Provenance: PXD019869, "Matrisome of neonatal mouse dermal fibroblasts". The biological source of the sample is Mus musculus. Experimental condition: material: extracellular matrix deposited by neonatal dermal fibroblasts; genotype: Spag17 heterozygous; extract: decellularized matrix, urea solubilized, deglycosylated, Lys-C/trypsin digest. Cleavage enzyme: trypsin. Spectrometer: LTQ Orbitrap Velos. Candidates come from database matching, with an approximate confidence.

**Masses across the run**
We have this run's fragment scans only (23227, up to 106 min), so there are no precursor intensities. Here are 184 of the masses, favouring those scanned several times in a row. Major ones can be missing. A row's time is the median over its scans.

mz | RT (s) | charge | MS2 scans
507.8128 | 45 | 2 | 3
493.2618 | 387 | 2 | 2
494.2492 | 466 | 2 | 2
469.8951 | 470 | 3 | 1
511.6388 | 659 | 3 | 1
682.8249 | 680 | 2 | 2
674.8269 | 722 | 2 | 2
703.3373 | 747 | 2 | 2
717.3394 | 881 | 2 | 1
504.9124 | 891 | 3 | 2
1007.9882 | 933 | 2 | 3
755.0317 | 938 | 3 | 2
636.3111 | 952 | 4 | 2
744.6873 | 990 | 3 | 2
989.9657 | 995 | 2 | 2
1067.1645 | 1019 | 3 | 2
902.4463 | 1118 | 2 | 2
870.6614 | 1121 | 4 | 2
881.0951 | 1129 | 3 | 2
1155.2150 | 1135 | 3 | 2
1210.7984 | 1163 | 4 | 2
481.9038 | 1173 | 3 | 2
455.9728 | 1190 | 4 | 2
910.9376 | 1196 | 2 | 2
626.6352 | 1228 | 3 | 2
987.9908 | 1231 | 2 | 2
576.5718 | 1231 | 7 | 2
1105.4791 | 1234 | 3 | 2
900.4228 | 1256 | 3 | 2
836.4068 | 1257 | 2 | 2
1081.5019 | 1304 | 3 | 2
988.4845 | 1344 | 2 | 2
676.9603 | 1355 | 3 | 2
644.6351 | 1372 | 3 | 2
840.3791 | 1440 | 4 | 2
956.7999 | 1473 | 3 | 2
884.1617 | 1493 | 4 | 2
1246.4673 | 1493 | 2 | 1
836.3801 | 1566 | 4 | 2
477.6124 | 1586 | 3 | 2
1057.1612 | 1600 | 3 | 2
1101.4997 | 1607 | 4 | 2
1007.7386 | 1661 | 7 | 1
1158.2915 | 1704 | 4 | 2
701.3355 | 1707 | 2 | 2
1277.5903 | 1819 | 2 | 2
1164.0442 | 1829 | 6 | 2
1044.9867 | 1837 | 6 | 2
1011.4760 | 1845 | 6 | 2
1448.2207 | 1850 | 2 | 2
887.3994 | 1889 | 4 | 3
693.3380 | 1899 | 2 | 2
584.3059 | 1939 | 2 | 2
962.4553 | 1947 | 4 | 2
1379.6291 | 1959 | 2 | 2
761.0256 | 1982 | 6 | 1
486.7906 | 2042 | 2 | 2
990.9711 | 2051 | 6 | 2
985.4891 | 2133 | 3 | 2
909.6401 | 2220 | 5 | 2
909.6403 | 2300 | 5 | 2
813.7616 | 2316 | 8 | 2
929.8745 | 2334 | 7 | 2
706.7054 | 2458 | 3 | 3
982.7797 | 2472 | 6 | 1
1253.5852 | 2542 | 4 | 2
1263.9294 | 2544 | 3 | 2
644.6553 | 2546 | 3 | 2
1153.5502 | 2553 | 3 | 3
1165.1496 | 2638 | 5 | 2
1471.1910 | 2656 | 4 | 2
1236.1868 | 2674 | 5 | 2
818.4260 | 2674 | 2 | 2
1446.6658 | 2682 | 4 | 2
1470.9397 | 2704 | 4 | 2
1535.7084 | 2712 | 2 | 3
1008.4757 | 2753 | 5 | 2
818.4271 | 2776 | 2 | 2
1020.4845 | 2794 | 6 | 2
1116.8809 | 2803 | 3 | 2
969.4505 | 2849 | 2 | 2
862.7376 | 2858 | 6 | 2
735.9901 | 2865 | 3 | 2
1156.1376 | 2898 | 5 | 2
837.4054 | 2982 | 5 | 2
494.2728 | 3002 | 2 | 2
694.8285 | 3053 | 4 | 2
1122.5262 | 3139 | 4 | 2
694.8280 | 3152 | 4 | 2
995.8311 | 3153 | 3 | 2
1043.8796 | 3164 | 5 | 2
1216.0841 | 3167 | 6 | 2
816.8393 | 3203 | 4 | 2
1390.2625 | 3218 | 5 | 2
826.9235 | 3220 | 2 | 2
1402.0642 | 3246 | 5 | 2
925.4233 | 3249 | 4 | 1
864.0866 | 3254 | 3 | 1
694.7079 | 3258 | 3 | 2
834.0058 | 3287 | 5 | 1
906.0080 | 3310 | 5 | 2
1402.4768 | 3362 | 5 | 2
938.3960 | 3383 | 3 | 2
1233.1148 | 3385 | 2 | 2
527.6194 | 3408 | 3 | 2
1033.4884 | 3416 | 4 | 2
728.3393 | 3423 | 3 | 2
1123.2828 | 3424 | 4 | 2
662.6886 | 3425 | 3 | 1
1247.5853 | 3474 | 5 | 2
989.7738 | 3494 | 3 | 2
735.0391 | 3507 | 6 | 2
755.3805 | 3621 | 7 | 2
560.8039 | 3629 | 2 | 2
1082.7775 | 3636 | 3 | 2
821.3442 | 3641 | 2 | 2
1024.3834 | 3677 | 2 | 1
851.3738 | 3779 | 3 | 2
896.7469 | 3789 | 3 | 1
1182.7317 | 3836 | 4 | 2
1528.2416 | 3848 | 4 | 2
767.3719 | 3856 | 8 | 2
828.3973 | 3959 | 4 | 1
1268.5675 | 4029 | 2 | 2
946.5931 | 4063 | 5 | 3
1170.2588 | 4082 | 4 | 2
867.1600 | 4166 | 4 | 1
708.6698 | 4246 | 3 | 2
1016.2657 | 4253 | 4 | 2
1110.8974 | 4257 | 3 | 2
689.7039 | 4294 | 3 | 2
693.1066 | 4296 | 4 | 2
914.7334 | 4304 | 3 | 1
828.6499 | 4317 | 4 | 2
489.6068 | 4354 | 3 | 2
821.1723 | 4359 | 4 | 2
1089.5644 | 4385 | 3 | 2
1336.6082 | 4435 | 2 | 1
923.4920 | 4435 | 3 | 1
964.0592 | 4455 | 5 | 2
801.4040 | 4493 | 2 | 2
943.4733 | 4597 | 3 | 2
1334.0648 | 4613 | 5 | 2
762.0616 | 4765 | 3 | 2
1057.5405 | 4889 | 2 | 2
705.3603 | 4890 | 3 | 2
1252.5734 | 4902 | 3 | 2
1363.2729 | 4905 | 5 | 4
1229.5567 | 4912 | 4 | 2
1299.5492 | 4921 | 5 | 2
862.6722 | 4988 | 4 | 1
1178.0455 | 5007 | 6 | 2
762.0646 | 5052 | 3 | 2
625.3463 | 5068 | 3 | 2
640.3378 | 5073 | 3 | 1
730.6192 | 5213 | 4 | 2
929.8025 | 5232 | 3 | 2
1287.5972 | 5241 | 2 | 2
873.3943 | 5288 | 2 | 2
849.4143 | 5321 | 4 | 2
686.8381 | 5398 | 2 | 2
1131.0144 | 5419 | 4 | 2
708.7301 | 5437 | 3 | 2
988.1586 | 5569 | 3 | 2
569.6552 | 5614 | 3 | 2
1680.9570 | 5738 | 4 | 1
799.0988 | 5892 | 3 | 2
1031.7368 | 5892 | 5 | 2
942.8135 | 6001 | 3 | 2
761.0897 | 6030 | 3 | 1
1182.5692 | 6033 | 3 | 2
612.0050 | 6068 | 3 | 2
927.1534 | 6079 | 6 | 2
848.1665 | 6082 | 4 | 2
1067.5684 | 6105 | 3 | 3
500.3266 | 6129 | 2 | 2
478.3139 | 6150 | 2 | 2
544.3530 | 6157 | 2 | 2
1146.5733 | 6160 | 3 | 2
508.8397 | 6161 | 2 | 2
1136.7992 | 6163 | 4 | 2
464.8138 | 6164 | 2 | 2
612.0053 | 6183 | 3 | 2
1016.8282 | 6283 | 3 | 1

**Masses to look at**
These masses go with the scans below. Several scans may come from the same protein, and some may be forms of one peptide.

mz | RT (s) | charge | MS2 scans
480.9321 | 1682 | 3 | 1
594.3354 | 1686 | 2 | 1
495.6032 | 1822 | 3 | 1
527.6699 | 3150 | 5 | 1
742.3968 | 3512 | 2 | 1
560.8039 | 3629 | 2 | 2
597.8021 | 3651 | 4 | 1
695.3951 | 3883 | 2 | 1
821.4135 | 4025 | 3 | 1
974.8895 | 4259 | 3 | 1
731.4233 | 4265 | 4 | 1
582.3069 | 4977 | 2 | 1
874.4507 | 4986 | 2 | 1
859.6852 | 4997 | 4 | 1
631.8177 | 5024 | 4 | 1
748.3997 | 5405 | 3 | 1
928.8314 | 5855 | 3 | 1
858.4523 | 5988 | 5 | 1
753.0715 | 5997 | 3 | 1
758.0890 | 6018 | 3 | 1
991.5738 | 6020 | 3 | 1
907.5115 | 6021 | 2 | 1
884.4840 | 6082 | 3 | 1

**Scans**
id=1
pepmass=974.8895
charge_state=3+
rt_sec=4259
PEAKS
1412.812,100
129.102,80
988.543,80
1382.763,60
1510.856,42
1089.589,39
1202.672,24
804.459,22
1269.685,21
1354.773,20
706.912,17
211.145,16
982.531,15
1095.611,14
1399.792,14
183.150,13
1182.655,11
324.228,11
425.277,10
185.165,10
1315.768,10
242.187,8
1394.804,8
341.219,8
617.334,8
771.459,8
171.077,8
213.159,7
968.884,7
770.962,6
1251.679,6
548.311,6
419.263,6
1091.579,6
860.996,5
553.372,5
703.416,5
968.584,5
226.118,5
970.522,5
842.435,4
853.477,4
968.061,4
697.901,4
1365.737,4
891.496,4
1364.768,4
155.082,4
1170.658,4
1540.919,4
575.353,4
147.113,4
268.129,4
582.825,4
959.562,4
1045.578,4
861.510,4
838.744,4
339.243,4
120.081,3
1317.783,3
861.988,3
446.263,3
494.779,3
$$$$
Fragment annotation: y1-H2O = 129.102, y1 = 147.113, internal PI-CO = 183.150, a2 = 185.165, internal PI = 211.145, b2 = 213.159, internal LK = 242.187, internal PIL = 324.228, internal LKP = 339.243, b3 = 341.219, y4 = 419.263, internal PILT = 425.277, y11++ = 494.779, b9++ = 548.311, y6 = 575.353, b10-H2O++ = 582.825, y15-H2O++ = 697.901, y8 = 703.416, y15++ = 706.912, y16++ = 770.962, y16++ 13C = 771.459, y9 = 804.459, b7 = 853.477, b15++ = 860.996, y10 = 891.496, b17-NH3++ = 959.562, b17++ = 968.061, prec-H2O+++ = 968.884, y11-H2O = 970.522, b8 = 982.531, y11 = 988.543, y12 = 1089.589, b9 = 1095.611, b10 = 1182.655, y13 = 1202.672, b11-H2O = 1251.679, b11 = 1269.685, y14 = 1315.768, a12 = 1354.773, b12-H2O = 1364.768, b12-NH3 = 1365.737, b12 = 1382.763, y15-H2O = 1394.804, y15 = 1412.812, b13 = 1510.856, y16 = 1540.919
Hits: {"VIQLNREELSSLKPILTPSTGAGVGSKK": "99%"}
From: Collagen alpha-3(VI) chain (Col6a3, E9PWQ3)

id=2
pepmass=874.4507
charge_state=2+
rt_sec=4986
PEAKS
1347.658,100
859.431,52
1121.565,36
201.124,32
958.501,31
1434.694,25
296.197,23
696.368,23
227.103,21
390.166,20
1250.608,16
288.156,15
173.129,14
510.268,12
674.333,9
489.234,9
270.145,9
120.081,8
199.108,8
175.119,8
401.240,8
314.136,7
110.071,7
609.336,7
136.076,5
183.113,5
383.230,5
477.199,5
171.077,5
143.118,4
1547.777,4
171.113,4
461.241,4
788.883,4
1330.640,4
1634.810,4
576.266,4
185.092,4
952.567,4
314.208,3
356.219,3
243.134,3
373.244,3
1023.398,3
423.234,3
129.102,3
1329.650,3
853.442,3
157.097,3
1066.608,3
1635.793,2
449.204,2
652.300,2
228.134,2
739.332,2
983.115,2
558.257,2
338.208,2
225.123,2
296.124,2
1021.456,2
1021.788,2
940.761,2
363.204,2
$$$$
Fragment annotation: imm. F = 120.081, imm. Y = 136.076, internal SP-CO = 157.097, a2 = 173.129, y1 = 175.119, b2-H2O = 183.113, internal SP = 185.092, internal PE-CO = 199.108, b2 = 201.124, internal PE = 227.103, internal SLS-H2O = 270.145, internal SLS = 288.156, internal SPE-H2O = 296.124, b3-H2O = 296.197, internal SPE = 314.136, b3 = 314.208, a4 = 373.244, b4-H2O = 383.230, internal PEY = 390.166, b4 = 401.240, y3 = 423.234, internal SPEY = 477.199, internal PEYV = 489.234, y4 = 510.268, y5 = 609.336, internal PEYVY = 652.300, y11++ = 674.333, y6 = 696.368, internal PEYVYS = 739.332, y7 = 859.431, y8 = 958.501, y9 = 1121.565, y10 = 1250.608, y11-H2O = 1329.650, y11-NH3 = 1330.640, y11 = 1347.658, y12 = 1434.694, y13 = 1547.777, y14 = 1634.810
Hits: {"ISLSPEYVYSVSTFR": "99%"}
From: Collagen alpha-3(VI) chain (Col6a3, E9PWQ3)

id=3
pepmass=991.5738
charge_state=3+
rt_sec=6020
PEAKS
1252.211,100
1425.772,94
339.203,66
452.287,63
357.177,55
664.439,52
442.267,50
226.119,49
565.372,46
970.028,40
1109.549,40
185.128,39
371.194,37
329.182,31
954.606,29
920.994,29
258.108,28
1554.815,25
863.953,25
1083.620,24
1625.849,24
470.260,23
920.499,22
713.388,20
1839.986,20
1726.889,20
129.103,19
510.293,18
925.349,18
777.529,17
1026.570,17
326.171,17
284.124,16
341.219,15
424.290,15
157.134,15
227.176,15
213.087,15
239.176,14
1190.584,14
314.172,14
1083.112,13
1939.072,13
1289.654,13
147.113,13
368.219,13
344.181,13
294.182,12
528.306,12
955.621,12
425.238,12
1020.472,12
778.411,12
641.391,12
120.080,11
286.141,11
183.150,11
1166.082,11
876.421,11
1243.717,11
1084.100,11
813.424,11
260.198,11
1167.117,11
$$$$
Fragment annotation: y1-H2O = 129.103, y1 = 147.113, a2 = 157.134, b2 = 185.128, internal PQ = 226.119, internal LL = 227.176, internal AEG = 258.108, y2 = 260.198, internal EGV = 286.141, b3 = 314.172, internal PQL = 339.203, y7-H2O++ = 341.219, internal AEGV = 357.177, b4 = 371.194, a5 = 442.267, internal PQLL = 452.287, b5 = 470.260, internal PQLLI = 565.372, internal PQLLIV = 664.439, y14++ = 713.388, y16++ = 813.424, y17++ = 863.953, y18++ = 920.499, y18++ 13C = 920.994, y9 = 954.606, y19++ = 970.028, y20++ = 1026.570, y21++ = 1083.112, y21++ 13C = 1083.620, y24++ = 1252.211, y14 = 1425.772, y15 = 1554.815, y16 = 1625.849, y17 = 1726.889, y18 = 1839.986
Hits: {"IAEGVPQLLIVLTAEPSGDDVRGPSVVLK": "90%"}
From: Collagen alpha-3(VI) chain (Col6a3, E9PWQ3)

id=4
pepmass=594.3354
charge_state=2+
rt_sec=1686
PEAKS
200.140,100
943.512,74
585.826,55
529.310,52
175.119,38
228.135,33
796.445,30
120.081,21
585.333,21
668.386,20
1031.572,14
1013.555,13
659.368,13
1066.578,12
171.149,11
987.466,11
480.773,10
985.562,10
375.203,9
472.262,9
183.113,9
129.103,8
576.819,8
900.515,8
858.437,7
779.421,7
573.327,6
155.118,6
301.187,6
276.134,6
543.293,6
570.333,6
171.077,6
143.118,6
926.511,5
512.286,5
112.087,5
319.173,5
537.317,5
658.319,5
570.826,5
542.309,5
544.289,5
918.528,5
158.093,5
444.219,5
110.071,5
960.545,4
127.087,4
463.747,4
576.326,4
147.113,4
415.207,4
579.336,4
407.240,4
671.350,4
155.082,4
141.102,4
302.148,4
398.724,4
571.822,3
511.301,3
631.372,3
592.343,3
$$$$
Fragment annotation: imm. R-NH3 = 112.087, imm. F = 120.081, y1-NH3 = 158.093, y1 = 175.119, a2 = 200.140, b2 = 228.135, internal FQ = 276.134, y3-NH3 = 302.148, y3 = 319.173, b3 = 375.203, y7-NH3++ = 398.724, y7++ = 407.240, y8-NH3++ = 472.262, y8++ = 480.773, y5-H2O = 511.301, y5-NH3 = 512.286, y5 = 529.310, y9++ = 537.317, prec-H2O++ = 585.333, prec-NH3++ = 585.826, a5 = 631.372, b5 = 659.368, y6-NH3 = 668.386, y7-NH3 = 796.445, y8-NH3 = 943.512, y8 = 960.545, a9 = 985.562, b9 = 1013.555
Hits: {"NIFQRPLGSR": "99%"}
From: Collagen alpha-3(VI) chain (Col6a3, E9PWQ3)

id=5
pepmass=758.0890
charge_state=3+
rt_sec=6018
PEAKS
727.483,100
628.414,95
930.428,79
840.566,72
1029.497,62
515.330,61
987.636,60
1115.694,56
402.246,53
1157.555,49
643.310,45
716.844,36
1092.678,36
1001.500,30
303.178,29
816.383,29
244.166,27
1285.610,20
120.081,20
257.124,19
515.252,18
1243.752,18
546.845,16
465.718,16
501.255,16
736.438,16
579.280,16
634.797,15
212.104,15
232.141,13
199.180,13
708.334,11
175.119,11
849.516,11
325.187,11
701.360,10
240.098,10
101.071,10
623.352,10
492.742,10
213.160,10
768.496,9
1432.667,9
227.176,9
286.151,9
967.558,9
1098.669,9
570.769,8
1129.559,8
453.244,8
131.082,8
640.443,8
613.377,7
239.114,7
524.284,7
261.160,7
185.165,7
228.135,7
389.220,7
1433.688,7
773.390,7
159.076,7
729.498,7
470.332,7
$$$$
Fragment annotation: imm. Q = 101.071, imm. F = 120.081, a2 = 131.082, b2 = 159.076, y1 = 175.119, internal LV-CO = 185.165, internal LV = 213.160, internal VQ = 228.135, y2 = 232.141, internal QQ = 257.124, internal FL = 261.160, y3-NH3 = 286.151, y3 = 303.178, internal QFL = 389.220, y4 = 402.246, b9++ = 465.718, b10++ = 515.252, y5 = 515.330, b11-NH3++ = 570.769, b11++ = 579.280, y6 = 628.414, b12-NH3++ = 634.797, b12++ = 643.310, b7 = 701.360, b13-NH3++ = 708.334, b13++ = 716.844, y7 = 727.483, b14++ = 773.390, b8 = 816.383, y8 = 840.566, b9 = 930.428, y9 = 987.636, a10 = 1001.500, b10 = 1029.497, y10-NH3 = 1098.669, y10 = 1115.694, a11 = 1129.559, b11 = 1157.555, y11 = 1243.752, b12 = 1285.610
Hits: {"SAGSRIEDNVQQFLVLLVAGR": "99%"}
From: Collagen alpha-3(VI) chain (Col6a3, E9PWQ3)
Further peaks fit a co-eluting peptide: LLGGVTIAQGGVLPNIQAVLLPK, charge 3, m/z 757.80; its peaks: b2 = 227.176, y2 = 244.166, y4 = 470.332, y6 = 640.443, y7 = 768.496, b11 = 967.558, y10 = 1092.678

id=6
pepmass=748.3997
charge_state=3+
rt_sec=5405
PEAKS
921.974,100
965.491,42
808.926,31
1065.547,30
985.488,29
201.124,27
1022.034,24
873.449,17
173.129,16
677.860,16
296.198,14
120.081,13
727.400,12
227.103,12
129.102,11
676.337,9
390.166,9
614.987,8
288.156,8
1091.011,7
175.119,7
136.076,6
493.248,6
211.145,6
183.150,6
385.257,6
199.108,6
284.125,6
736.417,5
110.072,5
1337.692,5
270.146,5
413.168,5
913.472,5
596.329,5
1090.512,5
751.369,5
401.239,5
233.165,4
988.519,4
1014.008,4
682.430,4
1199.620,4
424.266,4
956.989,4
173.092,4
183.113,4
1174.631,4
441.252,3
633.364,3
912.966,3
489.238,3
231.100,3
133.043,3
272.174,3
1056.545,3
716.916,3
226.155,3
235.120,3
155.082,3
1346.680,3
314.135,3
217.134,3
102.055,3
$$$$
Compared with scan 2, the neutral mass is about 495.29 Da heavier. Shared peaks include that scan's b2, b4 and y1. Moved by the same mass, divided by the ion's charge: scan 2's y11++ to 921.974 (y15++ here).
Fragment annotation: imm. E = 102.055, imm. F = 120.081, imm. Y = 136.076, a2 = 173.129, y1 = 175.119, b2-H2O = 183.113, internal LP-CO = 183.150, internal PE-CO = 199.108, b2 = 201.124, internal LP = 211.145, internal PE = 227.103, internal SLS-H2O = 270.146, y2 = 272.174, internal SLS = 288.156, b3-H2O = 296.198, internal SPE = 314.135, y3 = 385.257, internal PEY = 390.166, b4 = 401.239, internal PEYV = 489.238, y10++ = 596.329, y11++ = 677.860, y12++ = 727.400, y13++ = 808.926, y14++ = 873.449, y15-H2O++ = 912.966, y15-H2O++ 13C = 913.472, y15++ = 921.974, y16++ = 965.491, y8-NH3 = 988.519, y17++ = 1022.034, y18-H2O++ = 1056.545, y18++ = 1065.547, y10-NH3 = 1174.631, y11-NH3 = 1337.692
Hits: {"ISLSPEYVYSVSTFRELPR": "99%"}
From: Collagen alpha-3(VI) chain (Col6a3, E9PWQ3)

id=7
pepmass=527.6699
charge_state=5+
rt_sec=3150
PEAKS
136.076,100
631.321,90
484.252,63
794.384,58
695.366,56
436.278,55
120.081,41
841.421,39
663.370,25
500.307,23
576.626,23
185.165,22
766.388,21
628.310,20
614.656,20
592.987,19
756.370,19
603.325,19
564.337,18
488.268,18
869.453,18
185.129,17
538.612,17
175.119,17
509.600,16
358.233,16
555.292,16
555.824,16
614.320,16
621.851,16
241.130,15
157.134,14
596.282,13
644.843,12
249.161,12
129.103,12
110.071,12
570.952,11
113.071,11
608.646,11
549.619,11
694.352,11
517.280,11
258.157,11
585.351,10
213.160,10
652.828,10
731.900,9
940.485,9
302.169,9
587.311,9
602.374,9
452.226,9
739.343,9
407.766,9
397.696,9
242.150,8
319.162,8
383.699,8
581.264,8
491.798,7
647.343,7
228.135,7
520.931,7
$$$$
Fragment annotation: imm. H = 110.071, imm. F = 120.081, imm. Y = 136.076, internal AI-CO = 157.134, y1 = 175.119, internal AI = 185.129, internal VI-CO = 185.165, internal VI = 213.160, internal LN = 228.135, b2-NH3 = 241.130, b2 = 258.157, y6++ = 358.233, b6++ = 397.696, y7++ = 407.766, y8++ = 436.278, internal LNSH = 452.226, b4 = 484.252, y9-NH3++ = 491.798, y9++ = 500.307, y13+++ = 509.600, y14+++ = 538.612, y10-NH3++ = 555.824, y10++ = 564.337, y15+++ = 576.626, y5-NH3 = 585.351, y5 = 602.374, a5 = 603.325, y16+++ = 614.320, y16+++ 13C = 614.656, y11++ = 621.851, b5 = 631.321, y12-CH4SO++ = 663.370, y12++ = 695.366, a6 = 766.388, b6 = 794.384
Hits: {"TRPEFYLNSHM[+15.9949]DQQGVISAIRR": "99%"}
From: Collagen alpha-3(VI) chain (Col6a3, E9PWQ3)

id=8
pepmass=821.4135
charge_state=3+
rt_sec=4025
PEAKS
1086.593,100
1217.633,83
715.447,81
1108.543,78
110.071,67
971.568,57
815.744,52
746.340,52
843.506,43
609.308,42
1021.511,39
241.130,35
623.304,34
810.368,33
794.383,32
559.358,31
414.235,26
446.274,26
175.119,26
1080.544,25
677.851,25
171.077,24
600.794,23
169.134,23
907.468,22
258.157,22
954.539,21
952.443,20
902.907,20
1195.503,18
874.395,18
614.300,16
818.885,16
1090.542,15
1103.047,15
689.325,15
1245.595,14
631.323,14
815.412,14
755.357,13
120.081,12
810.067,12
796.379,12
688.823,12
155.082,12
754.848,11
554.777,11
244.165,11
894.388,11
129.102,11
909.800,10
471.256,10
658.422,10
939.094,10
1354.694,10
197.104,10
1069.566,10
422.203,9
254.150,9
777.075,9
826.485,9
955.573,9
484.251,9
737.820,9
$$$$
Relative to scan 7, this peptide measures about 172.09 Da lighter. Recurring here: that scan's b2, b4, b5, b6 and y1.
Fragment annotation: imm. H = 110.071, imm. F = 120.081, y1 = 175.119, b2-NH3 = 241.130, b2 = 258.157, y4 = 446.274, b4 = 484.251, b9++ = 554.777, y5 = 559.358, b5-NH3 = 614.300, b10++ = 623.304, b5 = 631.323, y6 = 658.422, y12++ = 677.851, b11++ = 688.823, b11++ 13C = 689.325, y7 = 715.447, b12-NH3++ = 737.820, b12++ = 746.340, b6 = 794.383, b13++ = 810.368, prec-H2O+++ = 815.412, prec-NH3+++ = 815.744, y8-NH3 = 826.485, y8 = 843.506, b14++ = 874.395, b15-NH3++ = 894.388, b15++ = 902.907, b7 = 907.468, b16++ = 952.443, y9-NH3 = 954.539, y9 = 971.568, b8 = 1021.511, y10-NH3 = 1069.566, a9 = 1080.544, y10 = 1086.593, b9-H2O = 1090.542, y19++ = 1103.047, b9 = 1108.543, y11 = 1217.633, b10 = 1245.595, y12 = 1354.694
Hits: {"TRPEFYLNSHMDQQGVISAIR": "99%"}
From: Collagen alpha-3(VI) chain (Col6a3, E9PWQ3)

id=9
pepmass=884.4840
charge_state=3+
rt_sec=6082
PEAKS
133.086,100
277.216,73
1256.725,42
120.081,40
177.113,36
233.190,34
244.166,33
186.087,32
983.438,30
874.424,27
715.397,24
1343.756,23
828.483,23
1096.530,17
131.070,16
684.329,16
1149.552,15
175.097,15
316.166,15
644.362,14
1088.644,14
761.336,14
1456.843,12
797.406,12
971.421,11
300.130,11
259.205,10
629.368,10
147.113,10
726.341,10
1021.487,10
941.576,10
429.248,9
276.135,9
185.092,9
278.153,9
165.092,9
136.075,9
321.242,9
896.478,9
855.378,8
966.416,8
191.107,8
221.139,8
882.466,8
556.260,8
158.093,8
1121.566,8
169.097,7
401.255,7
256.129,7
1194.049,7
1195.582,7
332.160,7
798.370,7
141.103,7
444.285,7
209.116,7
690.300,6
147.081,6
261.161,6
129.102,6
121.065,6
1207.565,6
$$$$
Fragment annotation: imm. F = 120.081, y1-H2O = 129.102, y1 = 147.113, a2 = 158.093, b2 = 186.087, y2 = 244.166, internal SPA = 256.129, b3 = 300.130, internal PAF = 316.166, internal PAFI = 429.248, y4 = 444.285, internal PSELE = 556.260, y6 = 644.362, y7 = 715.397, b7 = 726.341, y8 = 828.483, b8 = 855.378, y9 = 941.576, b9-NH3 = 966.416, b9 = 983.438, y10 = 1088.644, b10 = 1096.530, y12 = 1256.725, y13 = 1343.756, y14 = 1456.843
Hits: {"NANPSELEQIVLSPAFILAAESLPK": "99%"}
From: Collagen alpha-3(VI) chain (Col6a3, E9PWQ3)

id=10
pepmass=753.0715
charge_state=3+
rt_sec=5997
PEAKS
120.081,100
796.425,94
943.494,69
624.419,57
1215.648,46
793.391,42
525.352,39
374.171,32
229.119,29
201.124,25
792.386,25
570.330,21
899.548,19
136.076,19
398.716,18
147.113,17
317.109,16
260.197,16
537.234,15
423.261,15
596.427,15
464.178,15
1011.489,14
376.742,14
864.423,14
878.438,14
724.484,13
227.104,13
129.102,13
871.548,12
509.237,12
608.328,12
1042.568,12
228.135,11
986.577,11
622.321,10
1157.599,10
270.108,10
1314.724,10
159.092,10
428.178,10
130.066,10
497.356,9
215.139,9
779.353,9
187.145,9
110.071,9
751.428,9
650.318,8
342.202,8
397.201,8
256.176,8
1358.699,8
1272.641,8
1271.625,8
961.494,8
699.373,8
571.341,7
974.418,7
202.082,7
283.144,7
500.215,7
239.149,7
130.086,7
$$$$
Fragment annotation: b2-NH3++ = 120.081, y1-H2O = 129.102, y1-NH3 = 130.086, imm. Y = 136.076, y1 = 147.113, internal SN = 202.082, internal PE = 227.104, internal VQ = 228.135, b2-NH3 = 239.149, b2 = 256.176, y2 = 260.197, internal SND = 317.109, internal FPE = 374.171, b7++ = 376.742, y6++ = 398.716, y3 = 423.261, internal FSND = 464.178, a5 = 497.356, b5 = 525.352, internal PEFY = 537.234, y4 = 570.330, a6 = 596.427, b11++ = 608.328, b6 = 624.419, internal PEFYL = 650.318, y5 = 699.373, y6 = 796.425, a8 = 871.548, b8 = 899.548, y7 = 943.494, b9 = 986.577, y8 = 1042.568, y9 = 1157.599, b11 = 1215.648, y10 = 1271.625, b12 = 1314.724
Hits: {"VRIGVVQFSNDVFPEFYLK": "99%"}
From: Collagen alpha-3(VI) chain (Col6a3, E9PWQ3)

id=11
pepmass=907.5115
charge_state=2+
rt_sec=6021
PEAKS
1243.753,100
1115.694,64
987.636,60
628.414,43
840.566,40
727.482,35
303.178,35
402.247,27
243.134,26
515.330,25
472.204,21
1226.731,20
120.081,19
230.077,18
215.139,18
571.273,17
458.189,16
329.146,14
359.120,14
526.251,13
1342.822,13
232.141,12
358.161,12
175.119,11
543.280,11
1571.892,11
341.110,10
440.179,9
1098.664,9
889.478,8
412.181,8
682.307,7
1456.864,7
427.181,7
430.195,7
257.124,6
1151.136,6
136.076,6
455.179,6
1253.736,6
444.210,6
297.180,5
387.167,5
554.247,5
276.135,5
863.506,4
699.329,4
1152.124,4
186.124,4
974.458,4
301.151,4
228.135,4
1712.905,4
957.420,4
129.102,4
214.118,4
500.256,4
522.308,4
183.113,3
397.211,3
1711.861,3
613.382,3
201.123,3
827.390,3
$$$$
Relative to scan 5, the neutral mass is about 458.24 Da lighter. Recurring here: that scan's y4, y5, y6, y7, y8, y9, y10 and y11. Moved by the same mass: that scan's b10 to 571.273 (b5 here), b11 to 699.329 (b6 here), b12 to 827.390 (b7 here).
Fragment annotation: imm. F = 120.081, y1 = 175.119, internal NV-CO = 186.124, internal NV = 214.118, a2 = 215.139, internal VQ = 228.135, internal DN = 230.077, y2 = 232.141, b2 = 243.134, internal QQ = 257.124, internal QF = 276.135, y3 = 303.178, internal DNV = 329.146, internal EDN-H2O = 341.110, b3 = 358.161, internal EDN = 359.120, y4 = 402.247, a4 = 444.210, b4-NH3 = 455.179, internal EDNV = 458.189, b4 = 472.204, y5 = 515.330, a5 = 543.280, b5-NH3 = 554.247, b5 = 571.273, y6 = 628.414, b6-NH3 = 682.307, b6 = 699.329, y7 = 727.482, b7 = 827.390, y8 = 840.566, b8 = 974.458, y9 = 987.636, y10-NH3 = 1098.664, y10 = 1115.694, y11-NH3 = 1226.731, y11 = 1243.753, y12 = 1342.822, y13 = 1456.864, y14 = 1571.892
Hits: {"IEDNVQQFLVLLVAGR": "99%"}
From: Collagen alpha-3(VI) chain (Col6a3, E9PWQ3)

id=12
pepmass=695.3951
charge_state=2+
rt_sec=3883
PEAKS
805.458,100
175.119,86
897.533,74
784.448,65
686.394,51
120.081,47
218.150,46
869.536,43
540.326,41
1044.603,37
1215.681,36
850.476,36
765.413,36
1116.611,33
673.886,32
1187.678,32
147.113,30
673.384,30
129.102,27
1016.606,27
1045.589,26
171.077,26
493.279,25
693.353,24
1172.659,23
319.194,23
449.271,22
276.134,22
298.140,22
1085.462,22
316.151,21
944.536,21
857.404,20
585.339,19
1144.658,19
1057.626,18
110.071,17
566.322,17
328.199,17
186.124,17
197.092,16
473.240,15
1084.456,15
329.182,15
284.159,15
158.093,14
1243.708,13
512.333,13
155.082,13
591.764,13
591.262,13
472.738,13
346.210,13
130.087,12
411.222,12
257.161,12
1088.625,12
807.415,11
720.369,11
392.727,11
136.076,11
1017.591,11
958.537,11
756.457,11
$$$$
Fragment annotation: imm. F = 120.081, y1-H2O = 129.102, y1-NH3 = 130.087, y1 = 147.113, y2 = 218.150, b6++ = 319.194, y3-H2O = 328.199, y3-NH3 = 329.182, y3 = 346.210, b7++ = 392.727, b8++ = 449.271, y4 = 493.279, a5 = 512.333, b5 = 540.326, prec-H2O++ = 686.394, a7 = 756.457, b7 = 784.448, a8 = 869.536, b8 = 897.533, a9 = 1016.606, b9 = 1044.603, y10-NH3 = 1088.625, a10 = 1144.658, b10 = 1172.659, b11 = 1243.708
Hits: {"QRGVVPFIFQAK": "90%"}
From: Collagen alpha-3(VI) chain (Col6a3, E9PWQ3)

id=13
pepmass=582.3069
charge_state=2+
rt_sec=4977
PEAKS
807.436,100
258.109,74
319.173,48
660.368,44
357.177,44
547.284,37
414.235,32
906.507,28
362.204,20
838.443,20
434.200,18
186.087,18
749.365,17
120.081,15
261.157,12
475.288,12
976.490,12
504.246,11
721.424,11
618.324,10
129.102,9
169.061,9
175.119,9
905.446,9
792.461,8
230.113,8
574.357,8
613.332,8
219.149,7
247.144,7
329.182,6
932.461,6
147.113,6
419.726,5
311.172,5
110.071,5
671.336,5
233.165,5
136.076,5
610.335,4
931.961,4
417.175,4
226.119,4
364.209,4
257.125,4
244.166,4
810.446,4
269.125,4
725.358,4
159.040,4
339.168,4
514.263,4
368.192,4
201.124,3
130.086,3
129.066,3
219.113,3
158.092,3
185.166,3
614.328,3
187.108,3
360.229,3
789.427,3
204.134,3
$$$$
Fragment annotation: imm. F = 120.081, y1-NH3 = 158.092, b1 = 159.040, y1 = 175.119, internal VF-CO = 219.149, a2 = 230.113, internal VF = 247.144, b2 = 258.109, y3 = 319.173, a3 = 329.182, b3-H2O = 339.168, b3 = 357.177, internal VFL = 360.229, y4-NH3 = 417.175, y4 = 434.200, b4 = 504.246, y5 = 547.284, y6 = 660.368, y7-H2O = 789.427, y7 = 807.436, y8 = 906.507
Hits: {"[+43.0058]-DVVFLIDGSR": "85%", "other": "15%"}
From: Collagen alpha-3(VI) chain (Col6a3, E9PWQ3)

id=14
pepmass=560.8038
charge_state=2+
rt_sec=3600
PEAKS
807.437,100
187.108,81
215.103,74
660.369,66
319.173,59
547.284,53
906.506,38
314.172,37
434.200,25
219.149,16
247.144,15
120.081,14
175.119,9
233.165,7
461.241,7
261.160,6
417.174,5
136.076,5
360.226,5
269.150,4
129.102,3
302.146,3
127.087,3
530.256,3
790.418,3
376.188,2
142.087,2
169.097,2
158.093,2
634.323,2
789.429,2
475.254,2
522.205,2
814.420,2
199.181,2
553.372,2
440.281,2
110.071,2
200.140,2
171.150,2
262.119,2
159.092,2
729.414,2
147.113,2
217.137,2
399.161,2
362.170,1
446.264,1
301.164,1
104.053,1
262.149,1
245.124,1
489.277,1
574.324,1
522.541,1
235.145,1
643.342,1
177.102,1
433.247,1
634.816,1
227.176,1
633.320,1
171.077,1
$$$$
Relative to scan 13, the neutral mass is about 43.01 Da lighter. Shared peaks include that scan's y1, y3, y4, y5, y6, y7 and y8. Shifted by that mass: scan 13's b2 to 215.103, b3 to 314.172, b4 to 461.241.
Fragment annotation: imm. F = 120.081, y1-NH3 = 158.093, y1 = 175.119, a2 = 187.108, internal LI-CO = 199.181, b2 = 215.103, internal VF-CO = 219.149, internal LI = 227.176, internal FL-CO = 233.165, y2-NH3 = 245.124, internal VF = 247.144, internal FL = 261.160, y2 = 262.149, y3-H2O = 301.164, y3-NH3 = 302.146, b3 = 314.172, y3 = 319.173, internal VFL = 360.226, y4-NH3 = 417.174, a4 = 433.247, y4 = 434.200, b4 = 461.241, y5-NH3 = 530.256, y5 = 547.284, b5 = 574.324, y6-NH3 = 643.342, y6 = 660.369, y7-H2O = 789.429, y7-NH3 = 790.418, y7 = 807.437, y8 = 906.506
Hits: {"DVVFLIDGSR": "99%"}
From: Collagen alpha-3(VI) chain (Col6a3, E9PWQ3)

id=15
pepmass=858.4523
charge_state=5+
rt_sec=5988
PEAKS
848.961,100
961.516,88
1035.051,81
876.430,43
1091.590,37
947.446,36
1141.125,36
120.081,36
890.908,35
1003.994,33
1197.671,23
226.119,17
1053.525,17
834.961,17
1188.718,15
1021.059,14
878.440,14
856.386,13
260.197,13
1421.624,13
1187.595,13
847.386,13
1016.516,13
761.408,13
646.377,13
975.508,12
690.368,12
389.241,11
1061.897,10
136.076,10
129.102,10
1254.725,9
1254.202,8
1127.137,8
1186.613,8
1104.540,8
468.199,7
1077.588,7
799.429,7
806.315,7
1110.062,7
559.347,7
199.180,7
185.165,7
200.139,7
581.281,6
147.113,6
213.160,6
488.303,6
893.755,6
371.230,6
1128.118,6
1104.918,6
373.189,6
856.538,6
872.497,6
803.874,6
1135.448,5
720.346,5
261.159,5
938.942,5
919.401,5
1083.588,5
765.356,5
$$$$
Fragment annotation: imm. F = 120.081, y1-H2O = 129.102, y1 = 147.113, internal LV-CO = 185.165, a2 = 200.139, internal LV = 213.160, internal PQ = 226.119, y2 = 260.197, internal IF = 261.159, y3-H2O = 371.230, internal PQF = 373.189, y3 = 389.241, y4 = 488.303, y5 = 559.347, y6 = 646.377, b18+++ = 690.368, y7 = 761.408, b14++ = 799.429, y15++ = 803.874, y16++ = 847.386, b15++ = 848.961, y8 = 876.430, y17++ = 890.908, y18-NH3++ = 938.942, y18++ = 947.446, b17++ = 961.516, y9 = 975.508, y19++ = 1003.994, b18++ = 1035.051, y20++ = 1053.525, b29+++ = 1061.897, b19++ = 1091.590, y10 = 1104.540, b30+++ = 1104.918, y21++ = 1110.062, b20++ = 1141.125, b21++ = 1197.671, b22++ = 1254.202, y13 = 1421.624
Hits: {"NIFQRPLGSRIEEGVPQFLVLISSGKSDDEVDDSAVELK at M+1": "99%"}
From: Collagen alpha-3(VI) chain (Col6a3, E9PWQ3)

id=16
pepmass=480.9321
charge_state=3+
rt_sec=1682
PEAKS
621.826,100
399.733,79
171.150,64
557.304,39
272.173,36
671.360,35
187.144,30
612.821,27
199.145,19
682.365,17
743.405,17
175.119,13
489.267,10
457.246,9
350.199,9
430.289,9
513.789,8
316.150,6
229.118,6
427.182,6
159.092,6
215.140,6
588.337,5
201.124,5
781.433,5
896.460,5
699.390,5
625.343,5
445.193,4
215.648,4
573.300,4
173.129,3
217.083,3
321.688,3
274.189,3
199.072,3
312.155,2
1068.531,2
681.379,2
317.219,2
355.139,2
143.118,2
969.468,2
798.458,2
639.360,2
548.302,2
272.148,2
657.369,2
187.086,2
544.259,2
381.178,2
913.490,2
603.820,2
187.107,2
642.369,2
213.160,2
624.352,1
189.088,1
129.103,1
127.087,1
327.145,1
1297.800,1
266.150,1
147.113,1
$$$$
Fragment annotation: a2 = 171.150, internal SL-CO = 173.129, y1 = 175.119, internal ES-CO = 189.088, internal ES-H2O = 199.072, b2 = 199.145, internal SL = 201.124, y3++ = 215.648, internal ES = 217.083, internal VE = 229.118, y2 = 274.189, internal VES = 316.150, y5++ = 321.688, y6++ = 350.199, y7++ = 399.733, y3 = 430.289, internal ESLD = 445.193, y8++ = 457.246, y9++ = 513.789, y10-H2O++ = 548.302, y10++ = 557.304, y11-H2O++ = 612.821, y11++ = 621.826, y5-H2O = 624.352, y5-NH3 = 625.343, y5 = 642.369, y12++ = 671.360, y6-H2O = 681.379, y6-NH3 = 682.365, y6 = 699.390, y7-NH3 = 781.433, y7 = 798.458, y8 = 913.490
Hits: {"VVESLDVGPDRVR": "99%"}
From: Collagen alpha-3(VI) chain (Col6a3, E9PWQ3)

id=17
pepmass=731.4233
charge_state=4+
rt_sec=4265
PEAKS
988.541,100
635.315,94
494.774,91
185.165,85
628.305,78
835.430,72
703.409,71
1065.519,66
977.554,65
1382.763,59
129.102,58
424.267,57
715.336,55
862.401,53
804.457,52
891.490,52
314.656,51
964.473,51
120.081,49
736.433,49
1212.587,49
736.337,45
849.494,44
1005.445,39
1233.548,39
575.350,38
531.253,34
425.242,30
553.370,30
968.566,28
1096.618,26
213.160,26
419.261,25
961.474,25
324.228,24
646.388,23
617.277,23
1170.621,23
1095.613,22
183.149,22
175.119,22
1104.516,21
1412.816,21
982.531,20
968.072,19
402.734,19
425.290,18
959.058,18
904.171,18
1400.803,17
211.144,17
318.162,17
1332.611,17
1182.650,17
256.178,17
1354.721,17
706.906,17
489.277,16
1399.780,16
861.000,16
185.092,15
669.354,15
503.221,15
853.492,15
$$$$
Same neutral mass as scan 1, at another charge and at about the same time. The peaks in common include that scan's y6, y8, y9, y10, y11, y11++, y15 and y15++.
Fragment annotation: y1-H2O = 129.102, a2 = 185.165, b2 = 213.160, internal PIL = 324.228, y9++ = 402.734, y4 = 419.261, y11++ = 494.774, y6 = 575.350, y7 = 646.388, y8 = 703.409, y15++ = 706.906, y9 = 804.457, b7 = 853.492, b15++ = 861.000, y10 = 891.490, y26+++ = 904.171, b17-H2O++ = 959.058, b17++ = 968.072, b17++ 13C = 968.566, b8 = 982.531, y11 = 988.541, b9 = 1095.613, b9 13C = 1096.618, b10 = 1182.650, b12 = 1382.763, y15 = 1412.816
Hits: {"VIQLNREELSSLKPILTPSTGAGVGSKK": "99%"}
From: Collagen alpha-3(VI) chain (Col6a3, E9PWQ3)
Further peaks fit a co-eluting peptide: YGGLHFSDQVEVFSPPGSDR, charge 3, m/z 732.01; its peaks: y1 = 175.119, y5 = 531.253, y6 = 628.305, y7 = 715.336, y8 = 862.401, y9 = 961.474, b9 = 1005.445, b10 = 1104.516, b11 = 1233.548

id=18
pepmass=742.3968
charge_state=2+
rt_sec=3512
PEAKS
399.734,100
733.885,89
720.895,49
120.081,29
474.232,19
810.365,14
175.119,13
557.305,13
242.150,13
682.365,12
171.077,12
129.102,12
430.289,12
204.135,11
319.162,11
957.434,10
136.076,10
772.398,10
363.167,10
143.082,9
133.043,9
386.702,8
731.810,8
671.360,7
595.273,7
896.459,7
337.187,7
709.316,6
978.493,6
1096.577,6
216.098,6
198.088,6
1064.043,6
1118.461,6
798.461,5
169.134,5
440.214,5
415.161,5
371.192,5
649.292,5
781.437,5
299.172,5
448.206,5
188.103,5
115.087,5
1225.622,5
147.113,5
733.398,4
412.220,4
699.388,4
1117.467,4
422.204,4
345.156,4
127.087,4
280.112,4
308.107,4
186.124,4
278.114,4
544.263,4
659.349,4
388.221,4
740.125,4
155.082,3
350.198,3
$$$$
Against scan 16, this peptide measures about 43.00 Da heavier. The peaks in common include that scan's y1, y3, y6, y6++, y7, y7++, y10++ and y12++. Shifted by that mass: that scan's b2 to 242.150.
Fragment annotation: a1 = 115.087, internal GP-CO = 127.087, b1 = 143.082, internal GP = 155.082, y1 = 175.119, b2 = 242.150, y6++ = 350.198, b3 = 371.192, y7++ = 399.734, y3 = 430.289, b4-H2O = 440.214, y10++ = 557.305, y12++ = 671.360, y6-NH3 = 682.365, y6 = 699.388, prec-H2O++ = 733.398, prec-NH3++ = 733.885, y7-NH3 = 781.437, y7 = 798.461, y8-NH3 = 896.459, y10-NH3 = 1096.577, y11-NH3 = 1225.622
Hits: {"[+43.0058]-VVESLDVGPDRVR": "90%"}
From: Collagen alpha-3(VI) chain (Col6a3, E9PWQ3)

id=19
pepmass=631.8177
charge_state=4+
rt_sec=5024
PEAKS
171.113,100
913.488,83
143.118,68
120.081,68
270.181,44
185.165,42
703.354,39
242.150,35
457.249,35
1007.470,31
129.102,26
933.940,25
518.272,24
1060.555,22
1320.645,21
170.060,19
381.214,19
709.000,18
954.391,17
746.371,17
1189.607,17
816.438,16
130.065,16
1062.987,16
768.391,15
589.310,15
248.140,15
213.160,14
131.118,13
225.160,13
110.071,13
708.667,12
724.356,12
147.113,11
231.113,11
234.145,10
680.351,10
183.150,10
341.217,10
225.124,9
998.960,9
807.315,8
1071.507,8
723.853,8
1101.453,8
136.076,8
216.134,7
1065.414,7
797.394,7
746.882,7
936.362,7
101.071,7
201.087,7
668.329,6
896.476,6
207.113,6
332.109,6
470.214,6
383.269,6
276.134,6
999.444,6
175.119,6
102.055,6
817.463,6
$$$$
Fragment annotation: imm. Q = 101.071, imm. E = 102.055, imm. H = 110.071, imm. F = 120.081, y1-H2O = 129.102, a2 = 143.118, y1 = 147.113, b2 = 171.113, internal VI-CO = 185.165, internal VI = 213.160, y2-H2O = 216.134, y2 = 234.145, internal IQ = 242.150, internal QF-CO = 248.140, b3 = 270.181, internal QF = 276.134, internal SED = 332.109, internal VIQ = 341.217, y3 = 381.214, b4 = 383.269, y8++ = 457.249, internal NAHF = 470.214, y4 = 518.272, y5 = 589.310, b12++ = 668.329, internal PLNAHF = 680.351, y6 = 703.354, b13-H2O++ = 723.853, b13-H2O++ 13C = 724.356, y13++ = 768.391, y7 = 816.438, y8 = 913.488, y16++ = 933.940, y17-NH3++ = 998.960, y17++ = 1007.470, y9 = 1060.555, y18-NH3++ = 1062.987, y18++ = 1071.507, y10 = 1189.607, y11 = 1320.645
Hits: {"VAVIQFSEDSKMEFPLNAHFSK": "99%"}
From: Collagen alpha-3(VI) chain (Col6a3, E9PWQ3)

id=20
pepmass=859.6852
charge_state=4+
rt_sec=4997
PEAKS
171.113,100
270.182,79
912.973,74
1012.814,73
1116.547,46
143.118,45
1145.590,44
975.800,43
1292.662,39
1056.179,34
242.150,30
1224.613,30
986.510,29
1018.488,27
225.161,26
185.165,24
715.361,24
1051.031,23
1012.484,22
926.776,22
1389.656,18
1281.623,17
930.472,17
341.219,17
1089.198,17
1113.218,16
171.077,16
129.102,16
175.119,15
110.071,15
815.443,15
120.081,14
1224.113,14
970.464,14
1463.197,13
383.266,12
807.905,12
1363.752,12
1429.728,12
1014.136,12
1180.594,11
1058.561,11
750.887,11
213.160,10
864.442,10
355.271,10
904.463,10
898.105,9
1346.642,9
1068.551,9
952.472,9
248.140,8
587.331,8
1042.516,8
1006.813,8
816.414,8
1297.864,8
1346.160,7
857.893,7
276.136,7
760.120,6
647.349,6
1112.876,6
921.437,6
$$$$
Against scan 19, the neutral mass is about 911.47 Da heavier. Recurring here: scan 19's b2, b3 and b4. Shifted by that mass, divided by the ion's charge: that scan's y1 to 1058.561 (y9 here), y2 to 1145.590 (y10 here), y3 to 1292.662 (y11 here), y4 to 1429.728 (y12 here), y8++ to 912.973 (y16++ here).
Fragment annotation: imm. H = 110.071, imm. F = 120.081, a2 = 143.118, b2 = 171.113, y1 = 175.119, internal VI-CO = 185.165, internal VI = 213.160, internal IQ = 242.150, internal QF-CO = 248.140, b3 = 270.182, internal QF = 276.136, internal VIQ = 341.219, a4 = 355.271, b4 = 383.266, y5 = 587.331, y12++ = 715.361, y13++ = 750.887, y14++ = 807.905, y7 = 815.443, y21+++ = 816.414, y15++ = 864.442, y16-NH3++ = 904.463, y16++ = 912.973, y24+++ = 926.776, y8 = 930.472, y25+++ = 975.800, y17++ = 986.510, y26+++ = 1018.488, y18-NH3++ = 1042.516, y18++ = 1051.031, y27+++ = 1056.179, y9 = 1058.561, y28+++ = 1089.198, y29+++ = 1112.876, y29+++ 13C = 1113.218, y19++ = 1116.547, y10 = 1145.590, y20++ = 1180.594, y21++ = 1224.113, y21++ 13C = 1224.613, y22++ = 1281.623, y11 = 1292.662, y23++ = 1346.160, y24++ = 1389.656, y12 = 1429.728, y25++ = 1463.197
Hits: {"VAVIQFSEDSKMEFPLNAHFSKDEVQNAVR": "99%"}
From: Collagen alpha-3(VI) chain (Col6a3, E9PWQ3)

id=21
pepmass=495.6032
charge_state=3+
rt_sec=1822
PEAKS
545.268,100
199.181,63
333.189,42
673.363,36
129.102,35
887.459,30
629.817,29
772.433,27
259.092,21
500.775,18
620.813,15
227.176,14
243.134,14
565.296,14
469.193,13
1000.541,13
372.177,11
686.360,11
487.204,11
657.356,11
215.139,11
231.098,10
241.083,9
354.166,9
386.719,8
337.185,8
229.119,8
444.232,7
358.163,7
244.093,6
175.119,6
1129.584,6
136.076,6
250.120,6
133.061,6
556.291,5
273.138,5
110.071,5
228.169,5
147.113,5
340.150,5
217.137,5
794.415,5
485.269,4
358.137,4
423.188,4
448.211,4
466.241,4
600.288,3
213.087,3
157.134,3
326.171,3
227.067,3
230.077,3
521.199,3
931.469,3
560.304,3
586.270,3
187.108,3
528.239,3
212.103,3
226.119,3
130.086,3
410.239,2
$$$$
Fragment annotation: y1 = 175.119, a2 = 199.181, internal PD = 213.087, internal IE-CO = 215.139, b2 = 227.176, internal VK = 228.169, internal LD = 229.119, internal EE-CO = 231.098, internal EE-H2O = 241.083, internal IE = 243.134, internal EE = 259.092, y5++ = 273.138, y3 = 333.189, y6++ = 337.185, internal ELD-H2O = 340.150, internal IEE-H2O = 354.166, internal ELD = 358.163, internal IEE = 372.177, y7++ = 386.719, y8++ = 444.232, y4 = 448.211, internal EELD = 487.204, y9++ = 500.775, y5-NH3 = 528.239, y5 = 545.268, y10-H2O++ = 556.291, y10++ = 565.296, y11-H2O++ = 620.813, y11++ = 629.817, y6 = 673.363, y12++ = 686.360, y7 = 772.433, y8 = 887.459, y9 = 1000.541, y10 = 1129.584
Hits: {"IIEELDVKPDGTR": "99%"}
From: Collagen alpha-3(VI) chain (Col6a3, E9PWQ3)

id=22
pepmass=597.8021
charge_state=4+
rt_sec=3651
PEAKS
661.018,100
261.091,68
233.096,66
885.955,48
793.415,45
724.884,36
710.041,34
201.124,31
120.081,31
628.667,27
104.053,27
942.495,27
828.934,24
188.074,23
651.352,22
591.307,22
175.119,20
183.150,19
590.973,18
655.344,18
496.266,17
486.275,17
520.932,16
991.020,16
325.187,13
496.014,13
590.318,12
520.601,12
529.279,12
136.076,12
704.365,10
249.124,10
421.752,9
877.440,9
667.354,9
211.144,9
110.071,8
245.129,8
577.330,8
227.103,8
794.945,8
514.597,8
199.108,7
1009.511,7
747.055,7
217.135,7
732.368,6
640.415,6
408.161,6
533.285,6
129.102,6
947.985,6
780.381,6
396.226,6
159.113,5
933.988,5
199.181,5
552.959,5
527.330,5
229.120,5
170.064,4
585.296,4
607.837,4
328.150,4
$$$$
Fragment annotation: imm. M = 104.053, imm. H = 110.071, imm. F = 120.081, y1 = 175.119, internal PL-CO = 183.150, internal EV-CO = 201.124, internal PL = 211.144, internal FP-CO = 217.135, internal EV = 229.120, a2 = 233.096, internal FP = 245.129, b2 = 261.091, internal PLN = 325.187, internal PLNA = 396.226, b3 = 408.161, y7++ = 421.752, y8++ = 486.275, y17++++ = 496.014, y17++++ 13C = 496.266, y13+++ = 529.279, internal PLNAH = 533.285, y14+++ = 552.959, y15+++ = 590.973, y15+++ 13C = 591.307, y10++ = 607.837, y16+++ = 628.667, y11++ = 651.352, y17+++ = 661.018, y18+++ = 710.041, y12++ = 724.884, y13++ = 793.415, y14++ = 828.934, y15-NH3++ = 877.440, y15++ = 885.955, y16-NH3++ = 933.988, y16++ = 942.495, y17++ = 991.020
Hits: {"MEFPLNAHFSKDEVQNAVRR": "99%"}
From: Collagen alpha-3(VI) chain (Col6a3, E9PWQ3)

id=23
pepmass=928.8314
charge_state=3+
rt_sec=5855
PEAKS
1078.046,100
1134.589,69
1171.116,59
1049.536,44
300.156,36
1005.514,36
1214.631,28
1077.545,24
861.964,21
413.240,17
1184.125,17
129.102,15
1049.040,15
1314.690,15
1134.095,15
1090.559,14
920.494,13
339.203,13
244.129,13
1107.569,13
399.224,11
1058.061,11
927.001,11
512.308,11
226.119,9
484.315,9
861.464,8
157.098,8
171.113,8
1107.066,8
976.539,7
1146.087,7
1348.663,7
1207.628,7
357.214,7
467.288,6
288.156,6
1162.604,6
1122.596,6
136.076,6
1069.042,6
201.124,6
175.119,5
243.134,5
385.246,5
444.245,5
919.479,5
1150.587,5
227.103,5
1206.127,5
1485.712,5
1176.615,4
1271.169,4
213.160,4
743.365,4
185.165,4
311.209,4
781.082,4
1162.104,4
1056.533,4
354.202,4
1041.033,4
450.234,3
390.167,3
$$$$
Fragment annotation: a1 = 129.102, imm. Y = 136.076, b1 = 157.098, internal SL = 201.124, b2-H2O = 226.119, internal PE = 227.103, internal EL = 243.134, b2 = 244.129, internal SLS = 288.156, b3-H2O = 339.203, b3 = 357.214, internal PEY = 390.167, b4 = 444.245, y15++ = 927.001, y16++ = 976.539, b18++ = 1056.533, y17++ = 1058.061, y18++ = 1122.596, b19++ = 1134.589, y19-H2O++ = 1162.104, y19-NH3++ = 1162.604, y19++ = 1171.116, y20-NH3++ = 1206.127, y20++ = 1214.631, y21++ = 1271.169, y22++ = 1314.690
Hits: {"[+43.0058]-ISLSPEYVYSVSTFRELPRLEQK": "35%", "other": "65%"}
From: Collagen alpha-3(VI) chain (Col6a3, E9PWQ3), if the peptide is right

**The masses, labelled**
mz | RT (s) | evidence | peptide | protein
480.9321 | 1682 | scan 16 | VVESLDVGPDRVR | Col6a3
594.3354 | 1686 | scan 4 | NIFQRPLGSR | Col6a3
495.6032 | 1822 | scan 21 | IIEELDVKPDGTR | Col6a3
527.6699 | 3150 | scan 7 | TRPEFYLNSHM[+15.9949]DQQGVISAIRR | Col6a3
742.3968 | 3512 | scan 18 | [+43.0058]-VVESLDVGPDRVR | Col6a3
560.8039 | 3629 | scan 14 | DVVFLIDGSR | Col6a3
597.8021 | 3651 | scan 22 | MEFPLNAHFSKDEVQNAVRR | Col6a3
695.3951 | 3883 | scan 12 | QRGVVPFIFQAK | Col6a3
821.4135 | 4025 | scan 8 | TRPEFYLNSHMDQQGVISAIR | Col6a3
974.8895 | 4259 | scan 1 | VIQLNREELSSLKPILTPSTGAGVGSKK | Col6a3
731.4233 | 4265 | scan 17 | VIQLNREELSSLKPILTPSTGAGVGSKK | Col6a3
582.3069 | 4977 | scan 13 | [+43.0058]-DVVFLIDGSR | Col6a3
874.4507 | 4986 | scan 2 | ISLSPEYVYSVSTFR | Col6a3
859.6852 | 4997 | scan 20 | VAVIQFSEDSKMEFPLNAHFSKDEVQNAVR | Col6a3
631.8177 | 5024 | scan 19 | VAVIQFSEDSKMEFPLNAHFSK | Col6a3
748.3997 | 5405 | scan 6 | ISLSPEYVYSVSTFRELPR | Col6a3
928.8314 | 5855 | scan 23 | [+43.0058]-ISLSPEYVYSVSTFRELPRLEQK (only a guess) | Col6a3, if the peptide is right
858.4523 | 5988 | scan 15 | NIFQRPLGSRIEEGVPQFLVLISSGKSDDEVDDSAVELK at M+1 | Col6a3
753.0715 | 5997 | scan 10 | VRIGVVQFSNDVFPEFYLK | Col6a3
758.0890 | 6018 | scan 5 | SAGSRIEDNVQQFLVLLVAGR | Col6a3
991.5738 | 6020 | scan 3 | IAEGVPQLLIVLTAEPSGDDVRGPSVVLK | Col6a3
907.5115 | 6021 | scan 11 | IEDNVQQFLVLLVAGR | Col6a3
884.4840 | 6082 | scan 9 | NANPSELEQIVLSPAFILAAESLPK | Col6a3

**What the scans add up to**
- Scans 1, 2, 3, 4, 5, 6, 7, 8, 9, 10, 11, 12, 13, 14, 15, 16, 17, 18, 19, 20, 21 and 22: 19 peptides of Collagen alpha-3(VI) chain (Col6a3, E9PWQ3). These scans cover residues 861-873, 930-950, 964-1000, 1051-1063, 1073-1094, 1125-1153, 1202-1239, 1268-1298, 1319-1357, 1378-1396 and 1470-1488 of its 3284 residues. Scan 23 may belong here too.